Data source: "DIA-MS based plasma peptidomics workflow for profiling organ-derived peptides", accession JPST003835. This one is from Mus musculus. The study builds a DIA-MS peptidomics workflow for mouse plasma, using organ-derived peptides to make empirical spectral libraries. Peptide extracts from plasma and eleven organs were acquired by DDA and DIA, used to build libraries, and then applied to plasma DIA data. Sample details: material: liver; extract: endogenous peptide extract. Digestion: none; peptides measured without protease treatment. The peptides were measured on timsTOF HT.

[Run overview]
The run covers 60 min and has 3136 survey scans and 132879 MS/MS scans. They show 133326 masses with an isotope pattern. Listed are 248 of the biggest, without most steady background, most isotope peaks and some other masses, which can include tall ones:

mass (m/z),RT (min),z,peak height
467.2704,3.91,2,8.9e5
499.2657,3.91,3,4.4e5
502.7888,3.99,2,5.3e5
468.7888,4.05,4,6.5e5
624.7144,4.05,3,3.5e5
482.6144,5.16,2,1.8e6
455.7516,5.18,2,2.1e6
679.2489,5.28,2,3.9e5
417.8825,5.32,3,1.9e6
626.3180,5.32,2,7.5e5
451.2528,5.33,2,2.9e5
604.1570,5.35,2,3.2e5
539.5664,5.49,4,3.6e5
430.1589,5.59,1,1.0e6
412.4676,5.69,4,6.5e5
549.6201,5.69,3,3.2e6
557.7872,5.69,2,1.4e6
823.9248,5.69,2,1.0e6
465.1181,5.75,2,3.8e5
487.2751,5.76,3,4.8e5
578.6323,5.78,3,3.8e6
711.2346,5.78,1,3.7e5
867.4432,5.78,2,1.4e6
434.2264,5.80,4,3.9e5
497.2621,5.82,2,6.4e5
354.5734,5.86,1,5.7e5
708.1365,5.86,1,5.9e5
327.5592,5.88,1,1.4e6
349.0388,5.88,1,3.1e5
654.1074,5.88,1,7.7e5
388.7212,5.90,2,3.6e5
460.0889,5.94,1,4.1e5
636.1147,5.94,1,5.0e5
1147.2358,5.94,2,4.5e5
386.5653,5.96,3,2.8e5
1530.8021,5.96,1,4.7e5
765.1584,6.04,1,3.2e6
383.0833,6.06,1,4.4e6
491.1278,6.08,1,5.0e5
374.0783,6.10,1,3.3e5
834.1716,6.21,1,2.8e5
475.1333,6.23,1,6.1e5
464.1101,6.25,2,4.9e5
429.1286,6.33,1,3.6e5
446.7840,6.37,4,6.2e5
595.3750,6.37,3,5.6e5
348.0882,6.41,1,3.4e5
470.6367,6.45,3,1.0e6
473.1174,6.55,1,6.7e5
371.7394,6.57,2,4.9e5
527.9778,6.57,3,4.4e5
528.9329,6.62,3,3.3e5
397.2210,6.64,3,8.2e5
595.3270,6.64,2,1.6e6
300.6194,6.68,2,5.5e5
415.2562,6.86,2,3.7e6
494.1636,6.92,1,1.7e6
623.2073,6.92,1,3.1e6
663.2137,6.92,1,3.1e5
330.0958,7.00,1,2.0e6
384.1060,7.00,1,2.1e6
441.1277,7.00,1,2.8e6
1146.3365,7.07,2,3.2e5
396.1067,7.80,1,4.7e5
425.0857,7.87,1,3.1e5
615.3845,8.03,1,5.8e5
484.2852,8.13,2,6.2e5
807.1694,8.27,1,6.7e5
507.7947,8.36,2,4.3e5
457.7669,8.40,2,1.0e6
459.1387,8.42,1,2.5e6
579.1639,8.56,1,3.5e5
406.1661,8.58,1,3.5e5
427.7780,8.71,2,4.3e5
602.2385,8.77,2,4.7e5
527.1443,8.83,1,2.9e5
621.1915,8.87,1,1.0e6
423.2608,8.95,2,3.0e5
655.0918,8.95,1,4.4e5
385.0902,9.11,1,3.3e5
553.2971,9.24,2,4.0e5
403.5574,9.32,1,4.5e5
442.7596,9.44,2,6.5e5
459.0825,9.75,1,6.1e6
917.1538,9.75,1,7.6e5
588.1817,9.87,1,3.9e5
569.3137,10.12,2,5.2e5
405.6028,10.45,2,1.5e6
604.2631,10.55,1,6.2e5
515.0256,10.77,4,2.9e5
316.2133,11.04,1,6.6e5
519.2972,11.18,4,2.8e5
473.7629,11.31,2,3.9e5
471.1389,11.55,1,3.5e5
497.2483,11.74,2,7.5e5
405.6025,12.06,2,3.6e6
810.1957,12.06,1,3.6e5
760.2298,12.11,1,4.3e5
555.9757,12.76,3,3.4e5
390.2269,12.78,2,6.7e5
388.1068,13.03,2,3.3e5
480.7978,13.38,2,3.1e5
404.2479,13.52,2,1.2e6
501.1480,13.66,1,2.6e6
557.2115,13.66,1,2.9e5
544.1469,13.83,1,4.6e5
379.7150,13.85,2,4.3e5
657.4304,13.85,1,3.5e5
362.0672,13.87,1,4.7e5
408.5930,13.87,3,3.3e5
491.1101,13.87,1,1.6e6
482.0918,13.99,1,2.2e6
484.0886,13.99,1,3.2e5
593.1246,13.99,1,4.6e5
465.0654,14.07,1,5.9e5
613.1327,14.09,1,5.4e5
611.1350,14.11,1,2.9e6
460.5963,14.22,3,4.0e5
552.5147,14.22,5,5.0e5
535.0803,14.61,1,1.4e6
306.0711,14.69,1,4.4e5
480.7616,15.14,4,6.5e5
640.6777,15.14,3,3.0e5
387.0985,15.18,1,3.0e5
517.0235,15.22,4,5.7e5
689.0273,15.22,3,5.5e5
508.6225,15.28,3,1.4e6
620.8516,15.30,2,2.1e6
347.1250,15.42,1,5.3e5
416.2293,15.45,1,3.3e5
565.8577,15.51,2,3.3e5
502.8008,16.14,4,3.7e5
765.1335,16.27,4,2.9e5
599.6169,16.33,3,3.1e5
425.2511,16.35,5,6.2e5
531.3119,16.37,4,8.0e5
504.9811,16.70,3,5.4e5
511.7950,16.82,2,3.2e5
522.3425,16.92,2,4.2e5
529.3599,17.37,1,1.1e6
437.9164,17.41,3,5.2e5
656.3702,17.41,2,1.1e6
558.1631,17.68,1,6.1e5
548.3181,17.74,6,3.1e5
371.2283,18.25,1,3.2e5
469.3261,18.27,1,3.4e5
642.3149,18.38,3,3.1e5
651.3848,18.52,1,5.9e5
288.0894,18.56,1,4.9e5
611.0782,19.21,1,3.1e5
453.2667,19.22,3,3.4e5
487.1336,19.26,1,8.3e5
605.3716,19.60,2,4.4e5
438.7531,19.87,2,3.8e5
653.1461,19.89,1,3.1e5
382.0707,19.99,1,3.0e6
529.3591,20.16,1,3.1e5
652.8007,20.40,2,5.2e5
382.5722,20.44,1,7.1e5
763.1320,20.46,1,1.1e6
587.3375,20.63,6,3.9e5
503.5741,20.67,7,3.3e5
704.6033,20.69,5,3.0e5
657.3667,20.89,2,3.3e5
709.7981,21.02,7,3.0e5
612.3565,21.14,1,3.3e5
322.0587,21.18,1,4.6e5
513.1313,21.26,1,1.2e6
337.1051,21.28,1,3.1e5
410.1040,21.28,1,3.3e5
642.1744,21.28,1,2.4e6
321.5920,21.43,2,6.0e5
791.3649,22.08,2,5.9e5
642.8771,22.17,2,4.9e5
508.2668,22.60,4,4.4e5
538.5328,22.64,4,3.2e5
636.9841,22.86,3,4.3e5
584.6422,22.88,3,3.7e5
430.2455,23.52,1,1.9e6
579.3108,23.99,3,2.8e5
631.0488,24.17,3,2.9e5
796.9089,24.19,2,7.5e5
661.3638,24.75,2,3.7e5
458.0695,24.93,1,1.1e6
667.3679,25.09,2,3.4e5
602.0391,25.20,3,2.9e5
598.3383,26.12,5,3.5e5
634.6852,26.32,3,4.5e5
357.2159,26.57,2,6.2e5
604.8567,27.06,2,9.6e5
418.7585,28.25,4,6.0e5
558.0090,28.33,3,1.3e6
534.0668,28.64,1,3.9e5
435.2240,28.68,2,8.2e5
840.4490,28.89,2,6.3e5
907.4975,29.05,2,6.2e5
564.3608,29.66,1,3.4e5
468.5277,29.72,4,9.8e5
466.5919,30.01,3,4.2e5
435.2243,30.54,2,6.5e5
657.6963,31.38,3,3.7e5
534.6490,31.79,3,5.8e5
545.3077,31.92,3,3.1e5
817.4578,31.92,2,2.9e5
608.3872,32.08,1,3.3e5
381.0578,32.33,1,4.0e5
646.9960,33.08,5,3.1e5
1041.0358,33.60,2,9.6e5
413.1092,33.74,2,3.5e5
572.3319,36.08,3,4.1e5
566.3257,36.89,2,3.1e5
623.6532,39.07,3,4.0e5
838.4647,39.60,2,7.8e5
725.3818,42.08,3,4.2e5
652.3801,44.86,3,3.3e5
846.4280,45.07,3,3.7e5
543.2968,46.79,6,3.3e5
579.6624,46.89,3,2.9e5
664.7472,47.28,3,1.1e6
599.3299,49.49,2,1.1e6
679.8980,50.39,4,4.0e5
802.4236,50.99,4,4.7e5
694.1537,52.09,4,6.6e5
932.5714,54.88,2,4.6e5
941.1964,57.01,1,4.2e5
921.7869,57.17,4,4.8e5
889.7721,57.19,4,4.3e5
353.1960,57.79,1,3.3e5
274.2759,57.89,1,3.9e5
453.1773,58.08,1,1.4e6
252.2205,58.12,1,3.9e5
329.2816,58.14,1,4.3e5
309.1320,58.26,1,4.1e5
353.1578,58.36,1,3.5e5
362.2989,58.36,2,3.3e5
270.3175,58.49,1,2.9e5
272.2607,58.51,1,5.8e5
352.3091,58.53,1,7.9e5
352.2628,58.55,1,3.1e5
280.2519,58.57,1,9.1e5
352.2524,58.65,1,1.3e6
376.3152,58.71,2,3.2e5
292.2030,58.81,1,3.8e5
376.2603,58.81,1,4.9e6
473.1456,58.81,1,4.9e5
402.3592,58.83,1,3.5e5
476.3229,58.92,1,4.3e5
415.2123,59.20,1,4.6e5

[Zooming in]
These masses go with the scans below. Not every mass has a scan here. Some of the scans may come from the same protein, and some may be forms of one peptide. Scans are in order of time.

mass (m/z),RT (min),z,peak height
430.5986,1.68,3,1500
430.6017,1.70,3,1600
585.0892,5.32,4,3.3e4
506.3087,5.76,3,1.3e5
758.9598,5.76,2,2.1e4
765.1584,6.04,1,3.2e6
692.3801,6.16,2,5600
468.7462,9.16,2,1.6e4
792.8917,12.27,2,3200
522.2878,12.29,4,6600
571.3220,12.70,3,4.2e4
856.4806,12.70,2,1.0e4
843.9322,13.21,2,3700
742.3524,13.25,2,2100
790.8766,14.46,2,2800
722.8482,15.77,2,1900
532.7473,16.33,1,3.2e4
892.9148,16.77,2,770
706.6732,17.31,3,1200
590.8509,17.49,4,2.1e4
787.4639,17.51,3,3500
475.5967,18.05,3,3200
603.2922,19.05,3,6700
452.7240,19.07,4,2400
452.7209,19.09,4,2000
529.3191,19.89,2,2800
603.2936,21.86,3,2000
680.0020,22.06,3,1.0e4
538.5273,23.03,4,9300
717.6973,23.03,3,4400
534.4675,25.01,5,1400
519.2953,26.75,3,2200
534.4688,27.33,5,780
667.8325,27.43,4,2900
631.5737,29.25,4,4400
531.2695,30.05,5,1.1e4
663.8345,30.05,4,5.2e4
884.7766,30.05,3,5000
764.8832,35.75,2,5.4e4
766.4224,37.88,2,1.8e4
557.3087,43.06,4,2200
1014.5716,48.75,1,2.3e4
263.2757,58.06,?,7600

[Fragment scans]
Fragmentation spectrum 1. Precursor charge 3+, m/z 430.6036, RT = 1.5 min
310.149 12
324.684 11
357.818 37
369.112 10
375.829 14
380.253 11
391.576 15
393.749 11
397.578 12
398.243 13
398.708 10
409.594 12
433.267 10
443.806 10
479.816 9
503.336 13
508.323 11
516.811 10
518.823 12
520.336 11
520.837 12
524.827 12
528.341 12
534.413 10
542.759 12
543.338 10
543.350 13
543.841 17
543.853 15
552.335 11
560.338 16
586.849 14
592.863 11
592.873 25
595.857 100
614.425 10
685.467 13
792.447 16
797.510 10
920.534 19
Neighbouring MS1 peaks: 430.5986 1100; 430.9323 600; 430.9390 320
Peak assignments: y(9)++ = 524.827; b(10)++ = 528.341; y(10)++ = 560.338; y(11)-H2O++ = 586.849; b(11)++ = 592.873; y(11)++ = 595.857; y(7) = 792.447; y(8) = 920.534
Match: VAAKKTKKSLES
ID confidence: high, 90%
Close rivals: none
Source protein: Large ribosomal subunit protein eL30 (Rpl30, P62889)

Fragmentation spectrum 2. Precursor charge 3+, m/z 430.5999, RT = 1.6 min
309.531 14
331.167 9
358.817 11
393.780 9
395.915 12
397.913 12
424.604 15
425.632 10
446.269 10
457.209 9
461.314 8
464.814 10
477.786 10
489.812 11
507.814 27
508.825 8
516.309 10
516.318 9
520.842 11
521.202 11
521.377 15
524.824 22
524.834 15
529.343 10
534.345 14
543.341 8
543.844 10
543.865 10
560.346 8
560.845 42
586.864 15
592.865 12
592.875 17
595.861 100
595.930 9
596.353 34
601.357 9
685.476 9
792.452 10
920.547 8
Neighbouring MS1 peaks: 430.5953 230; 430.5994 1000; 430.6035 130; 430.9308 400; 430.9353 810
Same precursor as scan 1 and at about the same time. Recurring here: that scan's b(11)++, y(7), y(8), y(9)++, y(10)++ and y(11)++.
Peak assignments: y(9)-NH3++ = 516.309; y(9)++ = 524.824; y(10)++ = 560.346; b(11)++ = 592.875; y(11)++ = 595.861; y(7) = 792.452; y(8) = 920.547
Match: VAAKKTKKSLES
ID confidence: very high, 99%
Close rivals: none
Source protein: Large ribosomal subunit protein eL30 (Rpl30, P62889)

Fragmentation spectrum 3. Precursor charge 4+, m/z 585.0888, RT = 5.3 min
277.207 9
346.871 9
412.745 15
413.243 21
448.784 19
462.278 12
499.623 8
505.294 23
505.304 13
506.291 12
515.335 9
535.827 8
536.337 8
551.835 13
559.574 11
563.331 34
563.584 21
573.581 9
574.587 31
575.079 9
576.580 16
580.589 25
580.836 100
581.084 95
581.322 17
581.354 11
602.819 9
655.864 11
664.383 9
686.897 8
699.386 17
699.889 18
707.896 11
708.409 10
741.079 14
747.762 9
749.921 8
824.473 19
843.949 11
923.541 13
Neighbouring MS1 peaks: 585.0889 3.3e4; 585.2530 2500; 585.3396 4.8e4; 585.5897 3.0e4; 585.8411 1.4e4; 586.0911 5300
Peak assignments: b(8)++ = 412.745; b(9)++ = 462.278; y(13)+++ = 505.294; y(9)++ = 535.827; parent-H2O++++ = 580.589; parent-NH3++++ = 580.836; parent-NH3++++ isotope = 581.084; y(11)-NH3++ = 655.864; y(11)++ = 664.383; y(12)-NH3++ = 699.386; y(12)-NH3++ isotope = 699.889; y(12)++ = 707.896; b(8) = 824.473; b(9) = 923.541
Match: PKRKAAGDVSQEPKRRSARLS
ID confidence: low, 60%
Close rivals: something else - low, 40%
Source protein: High mobility group nucleosome-binding domain-containing protein 5 (Hmgn5, Q9JL35), if the peptide is right

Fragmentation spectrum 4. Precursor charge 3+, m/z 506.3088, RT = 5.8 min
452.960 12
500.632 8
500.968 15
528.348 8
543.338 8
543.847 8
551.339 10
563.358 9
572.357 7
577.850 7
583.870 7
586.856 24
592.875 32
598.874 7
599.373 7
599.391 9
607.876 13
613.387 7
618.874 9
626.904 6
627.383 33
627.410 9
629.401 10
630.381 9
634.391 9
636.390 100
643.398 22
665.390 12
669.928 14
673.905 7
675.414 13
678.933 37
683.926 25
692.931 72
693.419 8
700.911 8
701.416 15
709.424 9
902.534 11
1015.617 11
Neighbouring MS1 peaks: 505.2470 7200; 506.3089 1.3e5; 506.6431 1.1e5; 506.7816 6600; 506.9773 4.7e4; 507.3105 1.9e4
Against scan 1, this peptide measures about 227.12 Da heavier. Shared peaks include that scan's b(10)++ and b(11)++. Moved by the same mass, divided by the ion's charge: that scan's y(10)++ to 673.905 (y(12)++ here), y(11)++ to 709.424 (y(13)++ here).
Peak assignments: parent-NH3+++ = 500.632; parent-NH3+++ isotope = 500.968; b(10)++ = 528.348; b(11)-H2O++ = 583.870; b(11)++ = 592.875; b(6) = 599.391; b(12)-H2O++ = 627.383; b(12)++ = 636.390; y(12)-NH3++ = 665.390; y(12)++ = 673.905; b(13)-H2O++ = 683.926; b(13)++ = 692.931; y(13)-NH3++ = 700.911; y(13)++ = 709.424
Match: VAAKKTKKSLESIN
ID confidence: very high, 99%
Close rivals: none
Source protein: Large ribosomal subunit protein eL30 (Rpl30, P62889)

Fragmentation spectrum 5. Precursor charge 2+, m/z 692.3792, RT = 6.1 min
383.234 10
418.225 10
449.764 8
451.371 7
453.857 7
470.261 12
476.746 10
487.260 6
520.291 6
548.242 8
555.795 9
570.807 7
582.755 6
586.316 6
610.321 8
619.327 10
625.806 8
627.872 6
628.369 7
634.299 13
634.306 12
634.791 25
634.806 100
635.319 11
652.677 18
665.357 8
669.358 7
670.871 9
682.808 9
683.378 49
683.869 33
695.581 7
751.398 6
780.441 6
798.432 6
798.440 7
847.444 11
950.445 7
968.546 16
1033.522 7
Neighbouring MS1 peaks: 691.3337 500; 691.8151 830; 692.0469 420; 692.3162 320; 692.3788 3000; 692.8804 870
Peak assignments: b(5) = 487.260; b(6) = 586.316; b(12)-H2O++ = 610.321; b(12)++ = 619.327; b(7)-H2O = 669.358; parent-H2O++ = 683.378; parent-NH3++ = 683.869; y(7) = 798.432; y(9) = 968.546
Match: EGTKAVTKYTSAK
ID confidence: high, 90%
Close rivals: none
Source protein: Histone H2B type 1-K (H2bc12, Q8CGP1) (or a close relative)

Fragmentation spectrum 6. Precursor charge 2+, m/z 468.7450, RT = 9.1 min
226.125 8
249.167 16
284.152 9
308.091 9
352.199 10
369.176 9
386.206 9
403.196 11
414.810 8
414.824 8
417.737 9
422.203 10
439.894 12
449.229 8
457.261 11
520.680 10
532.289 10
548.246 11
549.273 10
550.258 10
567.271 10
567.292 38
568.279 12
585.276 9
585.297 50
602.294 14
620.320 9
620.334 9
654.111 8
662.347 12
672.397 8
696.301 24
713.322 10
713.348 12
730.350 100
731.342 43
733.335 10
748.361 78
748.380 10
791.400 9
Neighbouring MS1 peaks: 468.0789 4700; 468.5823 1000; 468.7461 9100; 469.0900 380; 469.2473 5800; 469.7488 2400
Peak assignments: b(5)-H2O++ = 284.152; b(3)-NH3 = 369.176; b(3) = 386.206; b(5)-H2O = 567.292; b(5)-NH3 = 568.279; b(5) = 585.297; b(6)-H2O = 730.350; b(6)-NH3 = 731.342; b(6) = 748.361
Match: EKQAQYLG
ID confidence: low, 55%
Close rivals: something else - low, 45%
Source protein: Adenosylhomocysteinase (Ahcy, P50247), if the peptide is right

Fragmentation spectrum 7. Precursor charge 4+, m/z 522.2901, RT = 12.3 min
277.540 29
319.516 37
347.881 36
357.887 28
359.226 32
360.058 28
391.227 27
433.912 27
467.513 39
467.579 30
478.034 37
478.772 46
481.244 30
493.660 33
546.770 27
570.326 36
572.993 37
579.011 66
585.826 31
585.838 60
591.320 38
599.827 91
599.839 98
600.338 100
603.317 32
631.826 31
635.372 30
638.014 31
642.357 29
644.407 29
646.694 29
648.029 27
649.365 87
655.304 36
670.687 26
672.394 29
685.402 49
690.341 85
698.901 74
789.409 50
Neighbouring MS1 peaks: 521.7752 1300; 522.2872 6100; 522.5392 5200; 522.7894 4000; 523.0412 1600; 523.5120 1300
Peak assignments: b(8)+++ = 319.516; b(8)++ = 478.772; b(10)-NH3++ = 591.320; b(10)++ = 599.827; b(11)++ = 649.365; y(6) = 690.341; b(12)++ = 698.901; y(7) = 789.409
Match: RAQLRHHGLEVVIKNDSN
ID confidence: low, 60%
Close rivals: something else - low, 40%
Source protein: Upstream stimulatory factor 1 (Usf1, Q61069), if the peptide is right

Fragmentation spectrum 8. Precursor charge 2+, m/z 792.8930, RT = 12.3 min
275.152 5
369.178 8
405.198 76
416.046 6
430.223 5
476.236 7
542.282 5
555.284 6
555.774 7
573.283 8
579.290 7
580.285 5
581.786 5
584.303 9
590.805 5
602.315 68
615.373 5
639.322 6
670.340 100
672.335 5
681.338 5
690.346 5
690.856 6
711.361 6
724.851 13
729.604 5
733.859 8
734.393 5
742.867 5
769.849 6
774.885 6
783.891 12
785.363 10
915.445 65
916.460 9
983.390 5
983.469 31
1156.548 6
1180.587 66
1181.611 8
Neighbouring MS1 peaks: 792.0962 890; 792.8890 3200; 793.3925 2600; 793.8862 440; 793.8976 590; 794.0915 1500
Peak assignments: y(4) = 405.198; b(4) = 430.223; y(5) = 476.236; b(11)++ = 555.284; y(6) = 573.283; b(12)-H2O++ = 581.786; b(6)-H2O = 584.303; b(12)++ = 590.805; b(6) = 602.315; b(13)++ = 639.322; y(7) = 670.340; b(14)-NH3++ = 681.338; b(15)-NH3++ = 724.851; parent-H2O++ = 783.891; y(8) = 785.363; b(9) = 915.445; y(10) = 983.469; b(12) = 1180.587
Match: KETATAPTDPPAPTST
ID confidence: very high, 99%
Close rivals: none
Source protein: ATP-dependent Clp protease proteolytic subunit, mitochondrial (Clpp, O88696)

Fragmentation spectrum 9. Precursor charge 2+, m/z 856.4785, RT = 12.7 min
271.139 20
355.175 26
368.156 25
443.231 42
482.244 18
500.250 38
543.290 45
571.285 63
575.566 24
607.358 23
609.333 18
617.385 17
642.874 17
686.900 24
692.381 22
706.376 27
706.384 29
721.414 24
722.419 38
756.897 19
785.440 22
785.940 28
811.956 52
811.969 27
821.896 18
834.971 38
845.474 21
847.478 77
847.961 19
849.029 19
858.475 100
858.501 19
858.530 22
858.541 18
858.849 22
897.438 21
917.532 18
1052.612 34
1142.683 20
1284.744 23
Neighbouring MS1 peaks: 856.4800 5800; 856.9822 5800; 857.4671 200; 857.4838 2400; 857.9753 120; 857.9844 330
Peak assignments: b(3) = 271.139; b(6)-H2O = 482.244; b(6) = 500.250; a(7) = 543.290; b(7) = 571.285; y(16)++ = 721.414; y(17)++ = 785.440; y(17)++ isotope = 785.940; b(18)++ = 811.956; y(9) = 845.474; parent-H2O++ = 847.478; parent-NH3++ = 847.961
Match: AAQASAAPKAGTATGRIVA
ID confidence: high, 90%
Close rivals: none
Source protein: ATP synthase F(1) complex catalytic subunit beta, mitochondrial (Atp5f1b, P56480)

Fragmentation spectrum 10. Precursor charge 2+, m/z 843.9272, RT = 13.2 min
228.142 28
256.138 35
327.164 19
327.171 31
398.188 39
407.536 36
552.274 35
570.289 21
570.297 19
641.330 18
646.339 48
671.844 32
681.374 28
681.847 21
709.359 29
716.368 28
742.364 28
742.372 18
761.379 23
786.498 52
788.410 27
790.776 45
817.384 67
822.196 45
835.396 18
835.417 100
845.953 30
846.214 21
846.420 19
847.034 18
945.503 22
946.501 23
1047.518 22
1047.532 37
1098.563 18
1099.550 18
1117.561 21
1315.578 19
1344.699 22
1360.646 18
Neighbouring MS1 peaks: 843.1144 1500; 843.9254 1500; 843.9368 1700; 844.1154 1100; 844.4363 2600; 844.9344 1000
Peak assignments: b(4) = 327.164; b(7)-H2O = 552.274; b(7) = 570.289; b(8) = 641.330; y(8) = 646.339; y(16)-H2O++ = 671.844; y(17)++ = 716.368; y(9)-H2O = 742.364; b(9) = 742.372; y(10) = 817.384; parent-NH3++ = 835.417; y(11) = 945.503; y(11) isotope = 946.501; b(13) = 1098.563; y(13)-H2O = 1099.550; y(13) = 1117.561
Match: [+42.0106]-AAAAATAATKGNGGGSGRVG
ID confidence: high, 90%
Close rivals: none
Source protein: Very-long-chain (3R)-3-hydroxyacyl-CoA dehydratase 2 (Hacd2, Q9D3B1)

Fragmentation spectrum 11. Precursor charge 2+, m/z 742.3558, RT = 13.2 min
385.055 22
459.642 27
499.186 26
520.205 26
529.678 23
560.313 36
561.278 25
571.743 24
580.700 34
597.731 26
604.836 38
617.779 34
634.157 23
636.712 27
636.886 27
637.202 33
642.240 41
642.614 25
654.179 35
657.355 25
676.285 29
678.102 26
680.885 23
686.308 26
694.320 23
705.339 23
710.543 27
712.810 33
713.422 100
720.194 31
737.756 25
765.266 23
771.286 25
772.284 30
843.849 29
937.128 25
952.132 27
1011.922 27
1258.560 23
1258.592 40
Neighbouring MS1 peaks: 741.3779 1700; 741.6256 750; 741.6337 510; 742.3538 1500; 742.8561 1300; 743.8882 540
Peak assignments: b(6) = 642.240; y(6) = 713.422; b(7) = 771.286; y(11) = 1258.592
Match: PQDGEDEPELVQK
ID confidence: high, 90%
Close rivals: none
Source protein: ATP-dependent Clp protease proteolytic subunit, mitochondrial (Clpp, O88696)

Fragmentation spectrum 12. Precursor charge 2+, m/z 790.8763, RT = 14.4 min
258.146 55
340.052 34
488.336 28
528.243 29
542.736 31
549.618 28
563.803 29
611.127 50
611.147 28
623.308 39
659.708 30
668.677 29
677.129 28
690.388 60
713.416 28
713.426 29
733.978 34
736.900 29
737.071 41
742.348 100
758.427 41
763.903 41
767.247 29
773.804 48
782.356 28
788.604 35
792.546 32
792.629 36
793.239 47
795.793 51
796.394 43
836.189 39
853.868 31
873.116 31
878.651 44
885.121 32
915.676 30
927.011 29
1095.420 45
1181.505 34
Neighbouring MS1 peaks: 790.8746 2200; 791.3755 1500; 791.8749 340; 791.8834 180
Peak assignments: y(2)-NH3 = 258.146; y(6) = 713.416; y(13)++ = 742.348; parent-NH3++ = 782.356
Match: PPQDGEDEPELVQK
ID confidence: low, 60%
Close rivals: something else - low, 40%
Source protein: ATP-dependent Clp protease proteolytic subunit, mitochondrial (Clpp, O88696), if the peptide is right

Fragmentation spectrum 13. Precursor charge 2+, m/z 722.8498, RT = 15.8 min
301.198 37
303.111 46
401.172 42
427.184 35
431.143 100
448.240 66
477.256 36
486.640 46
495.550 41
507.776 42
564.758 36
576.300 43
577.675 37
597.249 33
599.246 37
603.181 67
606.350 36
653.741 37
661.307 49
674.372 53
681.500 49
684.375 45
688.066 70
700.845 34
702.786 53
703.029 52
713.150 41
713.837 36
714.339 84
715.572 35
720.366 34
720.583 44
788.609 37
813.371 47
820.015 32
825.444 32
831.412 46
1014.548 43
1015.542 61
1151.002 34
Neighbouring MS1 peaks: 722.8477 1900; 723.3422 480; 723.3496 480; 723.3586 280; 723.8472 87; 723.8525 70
Peak assignments: b(4) = 431.143; y(4) = 448.240; y(9)++ = 507.776; y(5) = 576.300; parent-H2O++ = 713.837; parent-NH3++ = 714.339; y(9) = 1014.548
Match: GEDEPELVQKETA
ID confidence: high, 90%
Close rivals: none
Source protein: ATP-dependent Clp protease proteolytic subunit, mitochondrial (Clpp, O88696)

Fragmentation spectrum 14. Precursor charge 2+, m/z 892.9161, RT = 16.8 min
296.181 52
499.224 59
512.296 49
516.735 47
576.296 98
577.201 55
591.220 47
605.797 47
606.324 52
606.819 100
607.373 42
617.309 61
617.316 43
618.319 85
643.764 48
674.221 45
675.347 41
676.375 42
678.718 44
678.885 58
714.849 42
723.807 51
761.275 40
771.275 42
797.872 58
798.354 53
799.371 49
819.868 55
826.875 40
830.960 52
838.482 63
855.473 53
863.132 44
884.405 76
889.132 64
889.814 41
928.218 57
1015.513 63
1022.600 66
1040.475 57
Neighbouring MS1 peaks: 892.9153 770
Peak assignments: y(5) = 576.296; b(7) = 771.275; b(14)++ = 797.872; parent-NH3++ = 884.405
Match: PQDGEDEPELVQKETA
ID confidence: low, 60%
Close rivals: something else - low, 40%
Source protein: ATP-dependent Clp protease proteolytic subunit, mitochondrial (Clpp, O88696), if the peptide is right

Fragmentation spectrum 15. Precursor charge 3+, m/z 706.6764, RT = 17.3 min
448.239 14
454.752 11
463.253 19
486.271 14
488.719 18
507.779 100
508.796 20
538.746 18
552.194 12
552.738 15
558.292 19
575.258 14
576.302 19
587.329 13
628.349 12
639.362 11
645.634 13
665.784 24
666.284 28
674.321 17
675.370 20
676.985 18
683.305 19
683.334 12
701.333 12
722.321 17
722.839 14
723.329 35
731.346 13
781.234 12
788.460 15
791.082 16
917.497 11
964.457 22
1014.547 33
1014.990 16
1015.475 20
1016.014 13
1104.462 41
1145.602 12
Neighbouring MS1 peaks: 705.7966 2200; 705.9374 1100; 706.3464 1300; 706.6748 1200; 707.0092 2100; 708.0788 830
Relative to scan 13, this peptide measures about 673.32 Da heavier. Shared peaks include that scan's y(4), y(5), y(9) and y(9)++. Shifted by that mass: scan 13's b(4) to 1104.462 (b(10) here).
Peak assignments: y(4) = 448.239; y(9)++ = 507.779; b(10)++ = 552.738; y(5)-H2O = 558.292; y(5) = 576.302; b(12)++ = 665.784; b(12)++ isotope = 666.284; b(6) = 674.321; y(6) = 675.370; b(13)++ = 722.321; y(13)++ = 722.839; b(7) = 731.346; y(7) = 788.460; y(8) = 917.497; b(17)++ = 964.457; y(9) = 1014.547; b(18)++ = 1014.990; b(10) = 1104.462
Match: VHPPQDGEDEPELVQKETA
ID confidence: very high, 99%
Close rivals: none
Source protein: ATP-dependent Clp protease proteolytic subunit, mitochondrial (Clpp, O88696)

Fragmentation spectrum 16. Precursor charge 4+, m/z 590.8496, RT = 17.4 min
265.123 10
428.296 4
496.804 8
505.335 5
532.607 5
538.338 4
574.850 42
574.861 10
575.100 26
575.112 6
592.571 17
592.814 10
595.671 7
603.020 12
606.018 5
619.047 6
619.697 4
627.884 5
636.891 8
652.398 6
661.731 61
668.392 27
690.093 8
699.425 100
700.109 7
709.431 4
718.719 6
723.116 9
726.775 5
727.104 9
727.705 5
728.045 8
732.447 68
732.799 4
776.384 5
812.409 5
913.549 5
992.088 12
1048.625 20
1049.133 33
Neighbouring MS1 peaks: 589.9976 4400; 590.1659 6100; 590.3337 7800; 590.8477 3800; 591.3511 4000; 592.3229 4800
Peak assignments: y(2) = 265.123; b(8)++ = 428.296; parent-CH4SO++++ = 574.850; parent-CH4SO++++ isotope = 575.100; b(17)+++ = 619.047; b(12)-NH3++ = 627.884; b(18)+++ = 661.731; b(19)+++ = 699.425; b(20)+++ = 732.447; b(18)++ = 992.088; b(19)++ = 1048.625; b(19)++ isotope = 1049.133
Match: VAAKKTKKSLESINSRLQLVM[+15.9949]
ID confidence: high, 90%
Close rivals: none
Source protein: Large ribosomal subunit protein eL30 (Rpl30, P62889)

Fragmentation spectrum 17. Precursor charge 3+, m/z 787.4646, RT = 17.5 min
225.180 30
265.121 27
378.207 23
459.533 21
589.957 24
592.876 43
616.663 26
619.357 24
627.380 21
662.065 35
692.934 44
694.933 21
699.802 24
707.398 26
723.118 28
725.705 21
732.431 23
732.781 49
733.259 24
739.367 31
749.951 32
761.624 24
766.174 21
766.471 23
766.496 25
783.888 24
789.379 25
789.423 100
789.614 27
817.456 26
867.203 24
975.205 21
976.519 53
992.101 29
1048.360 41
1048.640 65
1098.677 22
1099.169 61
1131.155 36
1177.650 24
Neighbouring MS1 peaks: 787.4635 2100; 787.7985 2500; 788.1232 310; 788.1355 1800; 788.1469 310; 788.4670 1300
The same neutral mass as scan 16, in a different charge state and at about the same time. The peaks in common include scan 16's b(18)++, b(19)++ and y(2).
Peak assignments: y(2) = 265.121; y(3) = 378.207; b(11)++ = 592.876; y(5) = 619.357; b(12)-H2O++ = 627.380; b(13)++ = 692.934; b(14)++ = 749.951; y(14)++ = 817.456; y(8) = 976.519; b(18)++ = 992.101; b(19)++ = 1048.640; y(20)-CH4SO++ = 1099.169; y(20)++ = 1131.155
Match: VAAKKTKKSLESINSRLQLVM[+15.9949]
ID confidence: high, 90%
Close rivals: none
Source protein: Large ribosomal subunit protein eL30 (Rpl30, P62889)

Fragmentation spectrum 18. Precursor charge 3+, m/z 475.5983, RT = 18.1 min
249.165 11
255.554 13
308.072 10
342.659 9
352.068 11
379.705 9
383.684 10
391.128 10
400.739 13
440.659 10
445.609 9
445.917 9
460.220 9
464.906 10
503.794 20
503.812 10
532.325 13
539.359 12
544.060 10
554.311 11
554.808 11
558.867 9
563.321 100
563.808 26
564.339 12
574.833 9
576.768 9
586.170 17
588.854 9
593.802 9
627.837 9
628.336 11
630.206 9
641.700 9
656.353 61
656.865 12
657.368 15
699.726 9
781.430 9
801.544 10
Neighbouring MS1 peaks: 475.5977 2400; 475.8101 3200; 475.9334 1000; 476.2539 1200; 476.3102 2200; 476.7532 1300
Peak assignments: y(7)++ = 400.739; y(10)-H2O++ = 554.311; y(10)-NH3++ = 554.808; y(10)++ = 563.321; y(11)++ = 627.837; y(11)++ isotope = 628.336; y(12)++ = 656.353
Match: IGEPIDERGPIKT
ID confidence: high, 90%
Close rivals: none
Source protein: ATP synthase F(1) complex catalytic subunit beta, mitochondrial (Atp5f1b, P56480)

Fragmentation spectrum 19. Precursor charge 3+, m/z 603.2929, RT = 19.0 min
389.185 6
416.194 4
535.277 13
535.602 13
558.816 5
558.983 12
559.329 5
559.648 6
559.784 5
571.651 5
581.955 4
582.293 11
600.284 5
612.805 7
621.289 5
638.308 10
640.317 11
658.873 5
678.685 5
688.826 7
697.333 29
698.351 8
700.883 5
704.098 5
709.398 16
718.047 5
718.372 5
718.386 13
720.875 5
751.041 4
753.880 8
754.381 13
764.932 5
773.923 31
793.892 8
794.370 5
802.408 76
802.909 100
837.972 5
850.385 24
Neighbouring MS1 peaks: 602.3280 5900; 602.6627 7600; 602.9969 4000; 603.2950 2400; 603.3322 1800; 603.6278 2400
Peak assignments: internal NGPF = 416.194; y(13)+++ = 535.277; y(4) = 638.308; y(10)++ = 640.317; y(11)-NH3++ = 688.826; y(11)++ = 697.333; y(12)++ = 753.880; y(12)++ isotope = 754.381; y(13)-NH3++ = 793.892; y(13)++ = 802.408; y(13)++ isotope = 802.909; y(6) = 850.385
Match: GM[+15.9949]PINGPFKPDHYRY
ID confidence: high, 90%
Close rivals: none
Source protein: Adenosylhomocysteinase (Ahcy, P50247)

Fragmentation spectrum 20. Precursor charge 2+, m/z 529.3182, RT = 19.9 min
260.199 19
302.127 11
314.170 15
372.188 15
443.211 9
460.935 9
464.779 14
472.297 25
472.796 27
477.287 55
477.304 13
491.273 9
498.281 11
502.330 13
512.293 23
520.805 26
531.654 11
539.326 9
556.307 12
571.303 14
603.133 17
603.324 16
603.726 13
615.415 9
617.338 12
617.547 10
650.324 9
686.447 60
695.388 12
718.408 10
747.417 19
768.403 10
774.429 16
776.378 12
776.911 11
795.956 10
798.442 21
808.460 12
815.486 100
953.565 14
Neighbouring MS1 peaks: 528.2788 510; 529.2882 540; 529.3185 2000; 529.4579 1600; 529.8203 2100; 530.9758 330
Peak assignments: y(2) = 260.199; internal EAL = 314.170; b(3) = 372.188; y(8)++ = 472.297; y(8)++ isotope = 472.796; y(4) = 502.330; parent-NH3++ = 520.805; b(5) = 556.307; y(5) = 615.415; y(6) = 686.447; b(7) = 798.442; y(7) = 815.486
Match: NKEALELLK
ID confidence: very high, 99%
Close rivals: none
Source protein: Alpha-enolase (Eno1, P17182)

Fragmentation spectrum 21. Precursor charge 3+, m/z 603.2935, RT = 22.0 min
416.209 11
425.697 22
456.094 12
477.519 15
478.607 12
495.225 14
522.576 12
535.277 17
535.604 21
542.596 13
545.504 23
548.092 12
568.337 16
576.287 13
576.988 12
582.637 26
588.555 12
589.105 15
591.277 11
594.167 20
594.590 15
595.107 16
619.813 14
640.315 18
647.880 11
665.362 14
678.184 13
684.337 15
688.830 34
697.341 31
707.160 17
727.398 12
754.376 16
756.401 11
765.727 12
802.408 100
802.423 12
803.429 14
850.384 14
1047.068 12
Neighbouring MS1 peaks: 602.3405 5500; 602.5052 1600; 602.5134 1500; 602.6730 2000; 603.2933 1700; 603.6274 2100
The same precursor as scan 19, but 3 min later. Shared peaks include scan 19's y(6), y(10)++, y(11)++, y(13)++ and y(13)+++.
Peak assignments: y(6)++ = 425.697; y(13)+++ = 535.277; y(10)++ = 640.315; y(11)-NH3++ = 688.830; y(11)++ = 697.341; y(13)++ = 802.408; y(6) = 850.384
Match: GM[+15.9949]PINGPFKPDHYRY
ID confidence: high, 90%
Close rivals: none
Source protein: Adenosylhomocysteinase (Ahcy, P50247)

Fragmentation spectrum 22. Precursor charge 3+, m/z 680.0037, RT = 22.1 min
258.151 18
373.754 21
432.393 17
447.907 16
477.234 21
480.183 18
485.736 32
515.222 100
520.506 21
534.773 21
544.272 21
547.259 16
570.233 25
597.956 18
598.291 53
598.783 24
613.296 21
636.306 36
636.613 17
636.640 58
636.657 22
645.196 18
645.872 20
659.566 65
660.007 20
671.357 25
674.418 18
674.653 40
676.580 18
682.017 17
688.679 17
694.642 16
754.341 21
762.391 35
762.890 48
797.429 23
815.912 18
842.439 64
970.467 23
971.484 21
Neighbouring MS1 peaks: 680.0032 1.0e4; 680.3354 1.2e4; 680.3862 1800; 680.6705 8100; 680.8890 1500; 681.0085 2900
Peak assignments: y(8)-H2O++ = 477.234; b(9)++ = 485.736; b(5) = 515.222; y(9)++ = 534.773; y(4) = 547.259; b(11)++ = 598.783; y(13)++ = 762.391; y(13)++ isotope = 762.890; y(7) = 842.439; b(9) = 970.467; y(8) = 971.484
Match: ERGGDPTKEPEPVVHYDI
ID confidence: high, 90%
Close rivals: none
Source protein: NADH dehydrogenase [ubiquinone] 1 beta subcomplex subunit 8, mitochondrial (Ndufb8, Q9D6J5)

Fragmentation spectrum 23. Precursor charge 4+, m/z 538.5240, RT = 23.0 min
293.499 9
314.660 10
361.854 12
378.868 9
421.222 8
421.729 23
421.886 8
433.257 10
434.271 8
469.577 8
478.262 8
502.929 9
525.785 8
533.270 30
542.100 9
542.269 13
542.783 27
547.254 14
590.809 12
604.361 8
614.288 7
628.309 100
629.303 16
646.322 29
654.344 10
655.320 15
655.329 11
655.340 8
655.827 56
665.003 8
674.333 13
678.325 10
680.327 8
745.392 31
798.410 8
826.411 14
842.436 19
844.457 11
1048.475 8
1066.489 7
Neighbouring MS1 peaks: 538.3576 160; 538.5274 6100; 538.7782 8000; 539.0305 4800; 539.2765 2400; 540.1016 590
Relative to scan 22, this peptide measures about 113.08 Da heavier. Shared peaks include that scan's y(4) and y(7). Shifted by that mass, divided by the ion's charge: scan 22's b(5) to 628.309 (b(6) here), b(9)++ to 542.269 (b(10)++ here), b(11)++ to 655.320 (b(12)++ here).
Peak assignments: b(6)++ = 314.660; b(10)+++ = 361.854; y(7)++ = 421.729; internal PVVH = 433.257; b(13)+++ = 469.577; b(10)-H2O++ = 533.270; b(10)++ = 542.269; y(4) = 547.254; b(11)++ = 590.809; b(6) = 628.309; y(5) = 646.322; y(11)-H2O++ = 654.344; b(12)++ = 655.320; y(6) = 745.392; a(8) = 798.410; b(8) = 826.411; y(7) = 842.436
Match: LERGGDPTKEPEPVVHYDI
ID confidence: high, 90%
Close rivals: none
Source protein: NADH dehydrogenase [ubiquinone] 1 beta subcomplex subunit 8, mitochondrial (Ndufb8, Q9D6J5)

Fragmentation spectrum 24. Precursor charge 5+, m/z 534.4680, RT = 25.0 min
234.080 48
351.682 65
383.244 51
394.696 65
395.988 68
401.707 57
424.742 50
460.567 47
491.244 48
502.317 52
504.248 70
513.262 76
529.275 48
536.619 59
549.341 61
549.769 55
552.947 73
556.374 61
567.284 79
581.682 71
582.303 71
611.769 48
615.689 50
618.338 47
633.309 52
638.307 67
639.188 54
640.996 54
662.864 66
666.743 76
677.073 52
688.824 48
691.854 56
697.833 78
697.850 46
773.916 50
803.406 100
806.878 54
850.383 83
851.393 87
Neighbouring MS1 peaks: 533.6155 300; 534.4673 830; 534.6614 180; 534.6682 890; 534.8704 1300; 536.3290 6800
Peak assignments: b(5)-H2O = 567.284; y(4) = 638.307; y(16)+++ = 640.996; y(11)-NH3++ = 688.824; y(6) = 850.383; y(6) isotope = 851.393
Match: EKQAQYLGM[+15.9949]PINGPFKPDHYRY
ID confidence: low, 60%
Close rivals: something else - low, 40%
Source protein: Adenosylhomocysteinase (Ahcy, P50247), if the peptide is right

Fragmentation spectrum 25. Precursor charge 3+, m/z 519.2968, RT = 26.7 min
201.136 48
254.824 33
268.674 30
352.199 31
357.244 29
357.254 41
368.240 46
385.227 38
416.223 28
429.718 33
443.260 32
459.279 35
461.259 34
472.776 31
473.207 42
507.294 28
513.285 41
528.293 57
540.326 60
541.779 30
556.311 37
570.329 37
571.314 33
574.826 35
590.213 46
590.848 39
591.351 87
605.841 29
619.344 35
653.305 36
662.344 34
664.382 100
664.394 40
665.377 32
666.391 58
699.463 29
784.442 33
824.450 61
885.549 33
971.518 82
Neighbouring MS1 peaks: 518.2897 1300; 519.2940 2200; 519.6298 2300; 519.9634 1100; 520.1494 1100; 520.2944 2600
Peak assignments: y(3) = 357.254; y(12)+++ = 443.260; parent-H2O+++ = 513.285; y(10)++ = 540.326; b(10)-H2O++ = 541.779; y(11)++ = 590.848; b(6)-H2O = 653.305; y(12)++ = 664.382; y(8) = 885.549
Match: EVFTGHMGKLVPLK
ID confidence: high, 90%
Close rivals: none
Source protein: ATP synthase F(1) complex catalytic subunit beta, mitochondrial (Atp5f1b, P56480)

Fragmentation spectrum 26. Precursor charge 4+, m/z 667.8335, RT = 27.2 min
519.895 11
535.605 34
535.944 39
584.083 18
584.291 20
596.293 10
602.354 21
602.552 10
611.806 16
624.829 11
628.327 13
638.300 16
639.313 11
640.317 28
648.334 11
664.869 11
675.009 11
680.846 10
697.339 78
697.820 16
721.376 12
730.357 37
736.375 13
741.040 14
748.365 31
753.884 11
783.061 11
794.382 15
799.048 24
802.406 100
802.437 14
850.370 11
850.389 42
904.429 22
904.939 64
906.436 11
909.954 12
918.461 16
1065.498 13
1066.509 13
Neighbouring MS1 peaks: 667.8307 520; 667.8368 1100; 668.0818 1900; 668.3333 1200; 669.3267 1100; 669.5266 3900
Compared with scan 21, this peptide measures about 860.45 Da heavier. The peaks in common include scan 21's y(6), y(10)++, y(11)++ and y(13)++.
Peak assignments: y(14)+++ = 584.291; y(9)++ = 611.806; y(4) = 638.300; y(10)++ = 640.317; y(11)++ = 697.339; b(6)-H2O = 730.357; b(6) = 748.365; y(12)++ = 753.884; y(13)++ = 802.406; y(6) = 850.389; y(15)++ = 904.429; b(16)++ = 909.954; b(8) = 918.461; b(9) = 1065.498; b(9) isotope = 1066.509
Match: EKQAQYLGM[+15.9949]PINGPFKPDHYRY
ID confidence: high, 90%
Close rivals: none
Source protein: Adenosylhomocysteinase (Ahcy, P50247)

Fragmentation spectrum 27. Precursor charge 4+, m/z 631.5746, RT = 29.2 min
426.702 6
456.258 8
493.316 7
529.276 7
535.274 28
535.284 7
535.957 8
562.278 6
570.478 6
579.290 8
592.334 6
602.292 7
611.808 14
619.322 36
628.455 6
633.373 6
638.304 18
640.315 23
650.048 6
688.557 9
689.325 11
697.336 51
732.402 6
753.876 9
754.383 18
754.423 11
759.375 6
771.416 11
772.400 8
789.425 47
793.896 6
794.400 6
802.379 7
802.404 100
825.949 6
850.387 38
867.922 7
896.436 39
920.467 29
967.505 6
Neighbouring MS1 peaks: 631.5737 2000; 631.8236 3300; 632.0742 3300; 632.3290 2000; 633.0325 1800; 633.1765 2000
Relative to scan 26, this peptide measures about 145.04 Da lighter. Shared peaks include that scan's y(4), y(6), y(9)++, y(10)++, y(11)++, y(12)++ and y(13)++. Shifted by that mass: scan 26's b(9) to 920.467 (b(8) here).
Peak assignments: b(4) = 456.258; y(13)+++ = 535.274; b(5)-NH3 = 602.292; y(9)++ = 611.808; b(5) = 619.322; y(4) = 638.304; y(10)++ = 640.315; y(11)++ = 697.336; b(6) = 732.402; y(12)++ = 753.876; b(7)-H2O = 771.416; b(7)-NH3 = 772.400; b(7) = 789.425; y(13)-NH3++ = 793.896; y(13)-NH3++ isotope = 794.400; y(13)++ = 802.404; y(6) = 850.387; y(14)++ = 867.922; y(15)++ = 896.436; b(8) = 920.467
Match: KQAQYLGMPINGPFKPDHYRY
ID confidence: very high, 99%
Close rivals: none
Source protein: Adenosylhomocysteinase (Ahcy, P50247)

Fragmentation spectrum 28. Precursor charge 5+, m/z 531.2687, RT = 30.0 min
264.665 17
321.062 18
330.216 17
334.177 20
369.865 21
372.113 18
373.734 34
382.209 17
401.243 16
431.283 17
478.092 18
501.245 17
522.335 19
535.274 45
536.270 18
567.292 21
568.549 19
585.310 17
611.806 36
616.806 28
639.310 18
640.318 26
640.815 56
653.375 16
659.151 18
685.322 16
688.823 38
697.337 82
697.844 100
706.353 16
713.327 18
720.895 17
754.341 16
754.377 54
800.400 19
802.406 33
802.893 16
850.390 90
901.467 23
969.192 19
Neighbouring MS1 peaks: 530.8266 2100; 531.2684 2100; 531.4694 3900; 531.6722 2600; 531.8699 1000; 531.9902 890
Against scan 26, this peptide measures about 16.00 Da lighter. Recurring here: scan 26's y(6), y(9)++, y(10)++, y(11)++ and y(13)++.
Peak assignments: internal YLG = 334.177; internal PING = 382.209; y(3) = 501.245; y(13)+++ = 535.274; b(5)-H2O = 567.292; internal PFKPD = 585.310; y(9)++ = 611.806; y(10)++ = 640.318; y(11)-NH3++ = 688.823; y(11)++ = 697.337; y(11)++ isotope = 697.844; y(13)++ = 802.406; y(6) = 850.390
Match: EKQAQYLGMPINGPFKPDHYRY
ID confidence: high, 90%
Close rivals: none
Source protein: Adenosylhomocysteinase (Ahcy, P50247)

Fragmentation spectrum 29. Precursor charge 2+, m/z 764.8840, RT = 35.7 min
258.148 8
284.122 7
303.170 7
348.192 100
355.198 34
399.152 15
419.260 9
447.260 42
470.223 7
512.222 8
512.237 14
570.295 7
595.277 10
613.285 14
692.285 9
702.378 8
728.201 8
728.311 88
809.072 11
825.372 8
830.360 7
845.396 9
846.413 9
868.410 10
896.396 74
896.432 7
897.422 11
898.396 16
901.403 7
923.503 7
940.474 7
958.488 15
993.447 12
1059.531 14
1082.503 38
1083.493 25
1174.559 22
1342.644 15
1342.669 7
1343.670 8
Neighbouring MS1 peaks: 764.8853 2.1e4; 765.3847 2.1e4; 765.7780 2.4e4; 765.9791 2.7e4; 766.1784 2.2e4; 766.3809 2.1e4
Peak assignments: y(3) = 258.148; internal PAD = 284.122; b(3) = 348.192; y(4) = 355.198; internal PADD = 399.152; b(4) = 447.260; y(5) = 470.223; internal PADDL = 512.237; internal PADDLT = 613.285; b(8) = 845.396; y(9)-H2O = 896.396; b(9)-H2O = 940.474; b(9) = 958.488; b(10) = 1059.531; y(11) = 1082.503; b(11) = 1174.559; b(13) = 1342.644
Match: AIYVPADDLTDPAPA
ID confidence: very high, 99%
Close rivals: none
Source protein: ATP synthase F(1) complex catalytic subunit beta, mitochondrial (Atp5f1b, P56480)

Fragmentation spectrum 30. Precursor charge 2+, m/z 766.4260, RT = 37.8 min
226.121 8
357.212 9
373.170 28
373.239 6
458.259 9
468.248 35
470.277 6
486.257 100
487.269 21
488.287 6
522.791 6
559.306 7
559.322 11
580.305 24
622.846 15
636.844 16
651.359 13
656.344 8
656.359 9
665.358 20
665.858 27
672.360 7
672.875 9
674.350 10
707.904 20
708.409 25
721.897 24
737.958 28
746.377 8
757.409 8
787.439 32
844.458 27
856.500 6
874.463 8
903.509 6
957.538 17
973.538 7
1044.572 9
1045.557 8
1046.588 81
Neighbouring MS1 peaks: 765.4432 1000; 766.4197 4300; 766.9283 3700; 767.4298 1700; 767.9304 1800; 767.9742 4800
Peak assignments: internal DKL = 357.212; b(3) = 373.170; y(4) = 373.239; a(4) = 458.259; b(4)-H2O = 468.248; b(4) = 486.257; b(8)++ = 487.269; internal PYKV = 488.287; b(9)++ = 522.791; y(6) = 559.306; internal PYKVA = 559.322; b(10)++ = 580.305; b(11)++ = 636.844; b(12)-H2O++ = 656.344; b(12)++ = 665.358; b(12)++ isotope = 665.858; internal PYKVAD = 674.350; b(13)++ = 721.897; b(6) = 746.377; parent-H2O++ = 757.409; b(7) = 874.463; b(8) = 973.538; b(9) = 1044.572; y(10) = 1046.588
Match: [+42.0106]-SDKLPYKVADIGLA
ID confidence: very high, 99%
Close rivals: none
Source protein: Adenosylhomocysteinase (Ahcy, P50247)

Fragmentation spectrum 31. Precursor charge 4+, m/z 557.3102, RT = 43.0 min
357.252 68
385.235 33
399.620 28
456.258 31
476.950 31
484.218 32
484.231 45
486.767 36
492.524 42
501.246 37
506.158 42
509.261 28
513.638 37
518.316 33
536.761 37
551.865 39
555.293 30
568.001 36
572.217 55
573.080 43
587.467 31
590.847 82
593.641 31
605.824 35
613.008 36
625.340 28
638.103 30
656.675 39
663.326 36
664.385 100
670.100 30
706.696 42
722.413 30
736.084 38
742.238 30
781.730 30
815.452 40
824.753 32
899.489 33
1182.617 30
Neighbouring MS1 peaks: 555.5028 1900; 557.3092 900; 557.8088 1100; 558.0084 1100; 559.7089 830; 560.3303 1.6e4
Against scan 25, the neutral mass is about 670.34 Da heavier. Recurring here: scan 25's y(3), y(11)++ and y(12)++.
Peak assignments: y(3) = 357.252; b(4)-NH3 = 484.218; b(4) = 501.246; y(11)++ = 590.847; y(12)++ = 664.385
Match: QPFQVAEVFTGHMGKLVPLK
ID confidence: low, 60%
Close rivals: something else - low, 40%
Source protein: ATP synthase F(1) complex catalytic subunit beta, mitochondrial (Atp5f1b, P56480), if the peptide is right

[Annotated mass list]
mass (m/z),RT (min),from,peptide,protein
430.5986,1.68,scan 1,VAAKKTKKSLES,Rpl30
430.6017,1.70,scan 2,VAAKKTKKSLES,Rpl30
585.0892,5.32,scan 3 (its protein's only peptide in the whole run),PKRKAAGDVSQEPKRRSARLS (uncertain),"Hmgn5, if the peptide is right (rests on one peptide)"
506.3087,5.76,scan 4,VAAKKTKKSLESIN,Rpl30
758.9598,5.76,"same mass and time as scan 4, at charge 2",VAAKKTKKSLESIN,Rpl30
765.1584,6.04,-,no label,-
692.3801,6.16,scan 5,EGTKAVTKYTSAK,H2bc12 (or a close relative)
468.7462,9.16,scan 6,EKQAQYLG (uncertain),"Ahcy, if the peptide is right"
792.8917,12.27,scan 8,KETATAPTDPPAPTST,Clpp
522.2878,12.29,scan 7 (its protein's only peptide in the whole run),RAQLRHHGLEVVIKNDSN (uncertain),"Usf1, if the peptide is right (rests on one peptide)"
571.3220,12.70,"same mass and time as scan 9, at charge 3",AAQASAAPKAGTATGRIVA,Atp5f1b
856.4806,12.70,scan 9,AAQASAAPKAGTATGRIVA,Atp5f1b
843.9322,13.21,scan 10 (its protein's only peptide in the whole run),[+42.0106]-AAAAATAATKGNGGGSGRVG,Hacd2 (rests on one peptide)
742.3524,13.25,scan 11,PQDGEDEPELVQK,Clpp
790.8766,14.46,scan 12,PPQDGEDEPELVQK (uncertain),"Clpp, if the peptide is right"
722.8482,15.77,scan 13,GEDEPELVQKETA,Clpp
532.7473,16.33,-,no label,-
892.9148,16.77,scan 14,PQDGEDEPELVQKETA (uncertain),"Clpp, if the peptide is right"
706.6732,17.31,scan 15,VHPPQDGEDEPELVQKETA,Clpp
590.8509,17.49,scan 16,VAAKKTKKSLESINSRLQLVM[+15.9949],Rpl30
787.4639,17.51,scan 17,VAAKKTKKSLESINSRLQLVM[+15.9949],Rpl30
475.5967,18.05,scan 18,IGEPIDERGPIKT,Atp5f1b
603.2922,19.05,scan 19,GM[+15.9949]PINGPFKPDHYRY,Ahcy
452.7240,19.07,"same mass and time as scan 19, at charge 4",GM[+15.9949]PINGPFKPDHYRY,Ahcy
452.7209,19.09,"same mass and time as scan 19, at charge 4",GM[+15.9949]PINGPFKPDHYRY,Ahcy
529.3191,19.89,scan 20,NKEALELLK,Eno1
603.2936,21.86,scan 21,GM[+15.9949]PINGPFKPDHYRY,Ahcy
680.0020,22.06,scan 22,ERGGDPTKEPEPVVHYDI,Ndufb8
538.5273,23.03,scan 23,LERGGDPTKEPEPVVHYDI,Ndufb8
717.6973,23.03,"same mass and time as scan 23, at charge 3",LERGGDPTKEPEPVVHYDI,Ndufb8
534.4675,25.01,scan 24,EKQAQYLGM[+15.9949]PINGPFKPDHYRY (uncertain),"Ahcy, if the peptide is right"
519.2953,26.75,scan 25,EVFTGHMGKLVPLK,Atp5f1b
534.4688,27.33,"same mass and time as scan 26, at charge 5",EKQAQYLGM[+15.9949]PINGPFKPDHYRY,Ahcy
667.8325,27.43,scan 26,EKQAQYLGM[+15.9949]PINGPFKPDHYRY,Ahcy
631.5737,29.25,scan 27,KQAQYLGMPINGPFKPDHYRY,Ahcy
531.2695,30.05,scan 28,EKQAQYLGMPINGPFKPDHYRY,Ahcy
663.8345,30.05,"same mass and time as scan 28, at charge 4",EKQAQYLGMPINGPFKPDHYRY,Ahcy
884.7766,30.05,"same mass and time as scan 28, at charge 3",EKQAQYLGMPINGPFKPDHYRY,Ahcy
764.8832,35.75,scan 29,AIYVPADDLTDPAPA,Atp5f1b
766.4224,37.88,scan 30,[+42.0106]-SDKLPYKVADIGLA,Ahcy
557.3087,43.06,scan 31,QPFQVAEVFTGHMGKLVPLK (uncertain),"Atp5f1b, if the peptide is right"
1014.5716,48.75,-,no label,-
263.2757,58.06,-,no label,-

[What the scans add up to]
- Scans 1, 2, 4, 16 and 17: 3 peptides of Large ribosomal subunit protein eL30 (Rpl30, P62889). These scans cover residues 2-22 of its 115 residues.
- Scans 8, 11, 13 and 15: 4 peptides of ATP-dependent Clp protease proteolytic subunit, mitochondrial (Clpp, O88696). These scans cover residues 242-272 of its 272 residues. Scans 12 and 14 may belong here too.
- Scans 9, 18, 25 and 29: 4 peptides of ATP synthase F(1) complex catalytic subunit beta, mitochondrial (Atp5f1b, P56480). These scans cover residues 47-65, 148-160, 359-373 and 472-485 of its 529 residues. Scan 31 may belong here too.
- Scans 19, 21, 26, 27, 28 and 30: 4 peptides of Adenosylhomocysteinase (Ahcy, P50247). These scans cover residues 2-15 and 411-432 of its 432 residues. Scans 6 and 24 may belong here too.
- Scans 22 and 23: 2 peptides of NADH dehydrogenase [ubiquinone] 1 beta subcomplex subunit 8, mitochondrial (Ndufb8, Q9D6J5). These scans cover residues 168-186 of its 186 residues.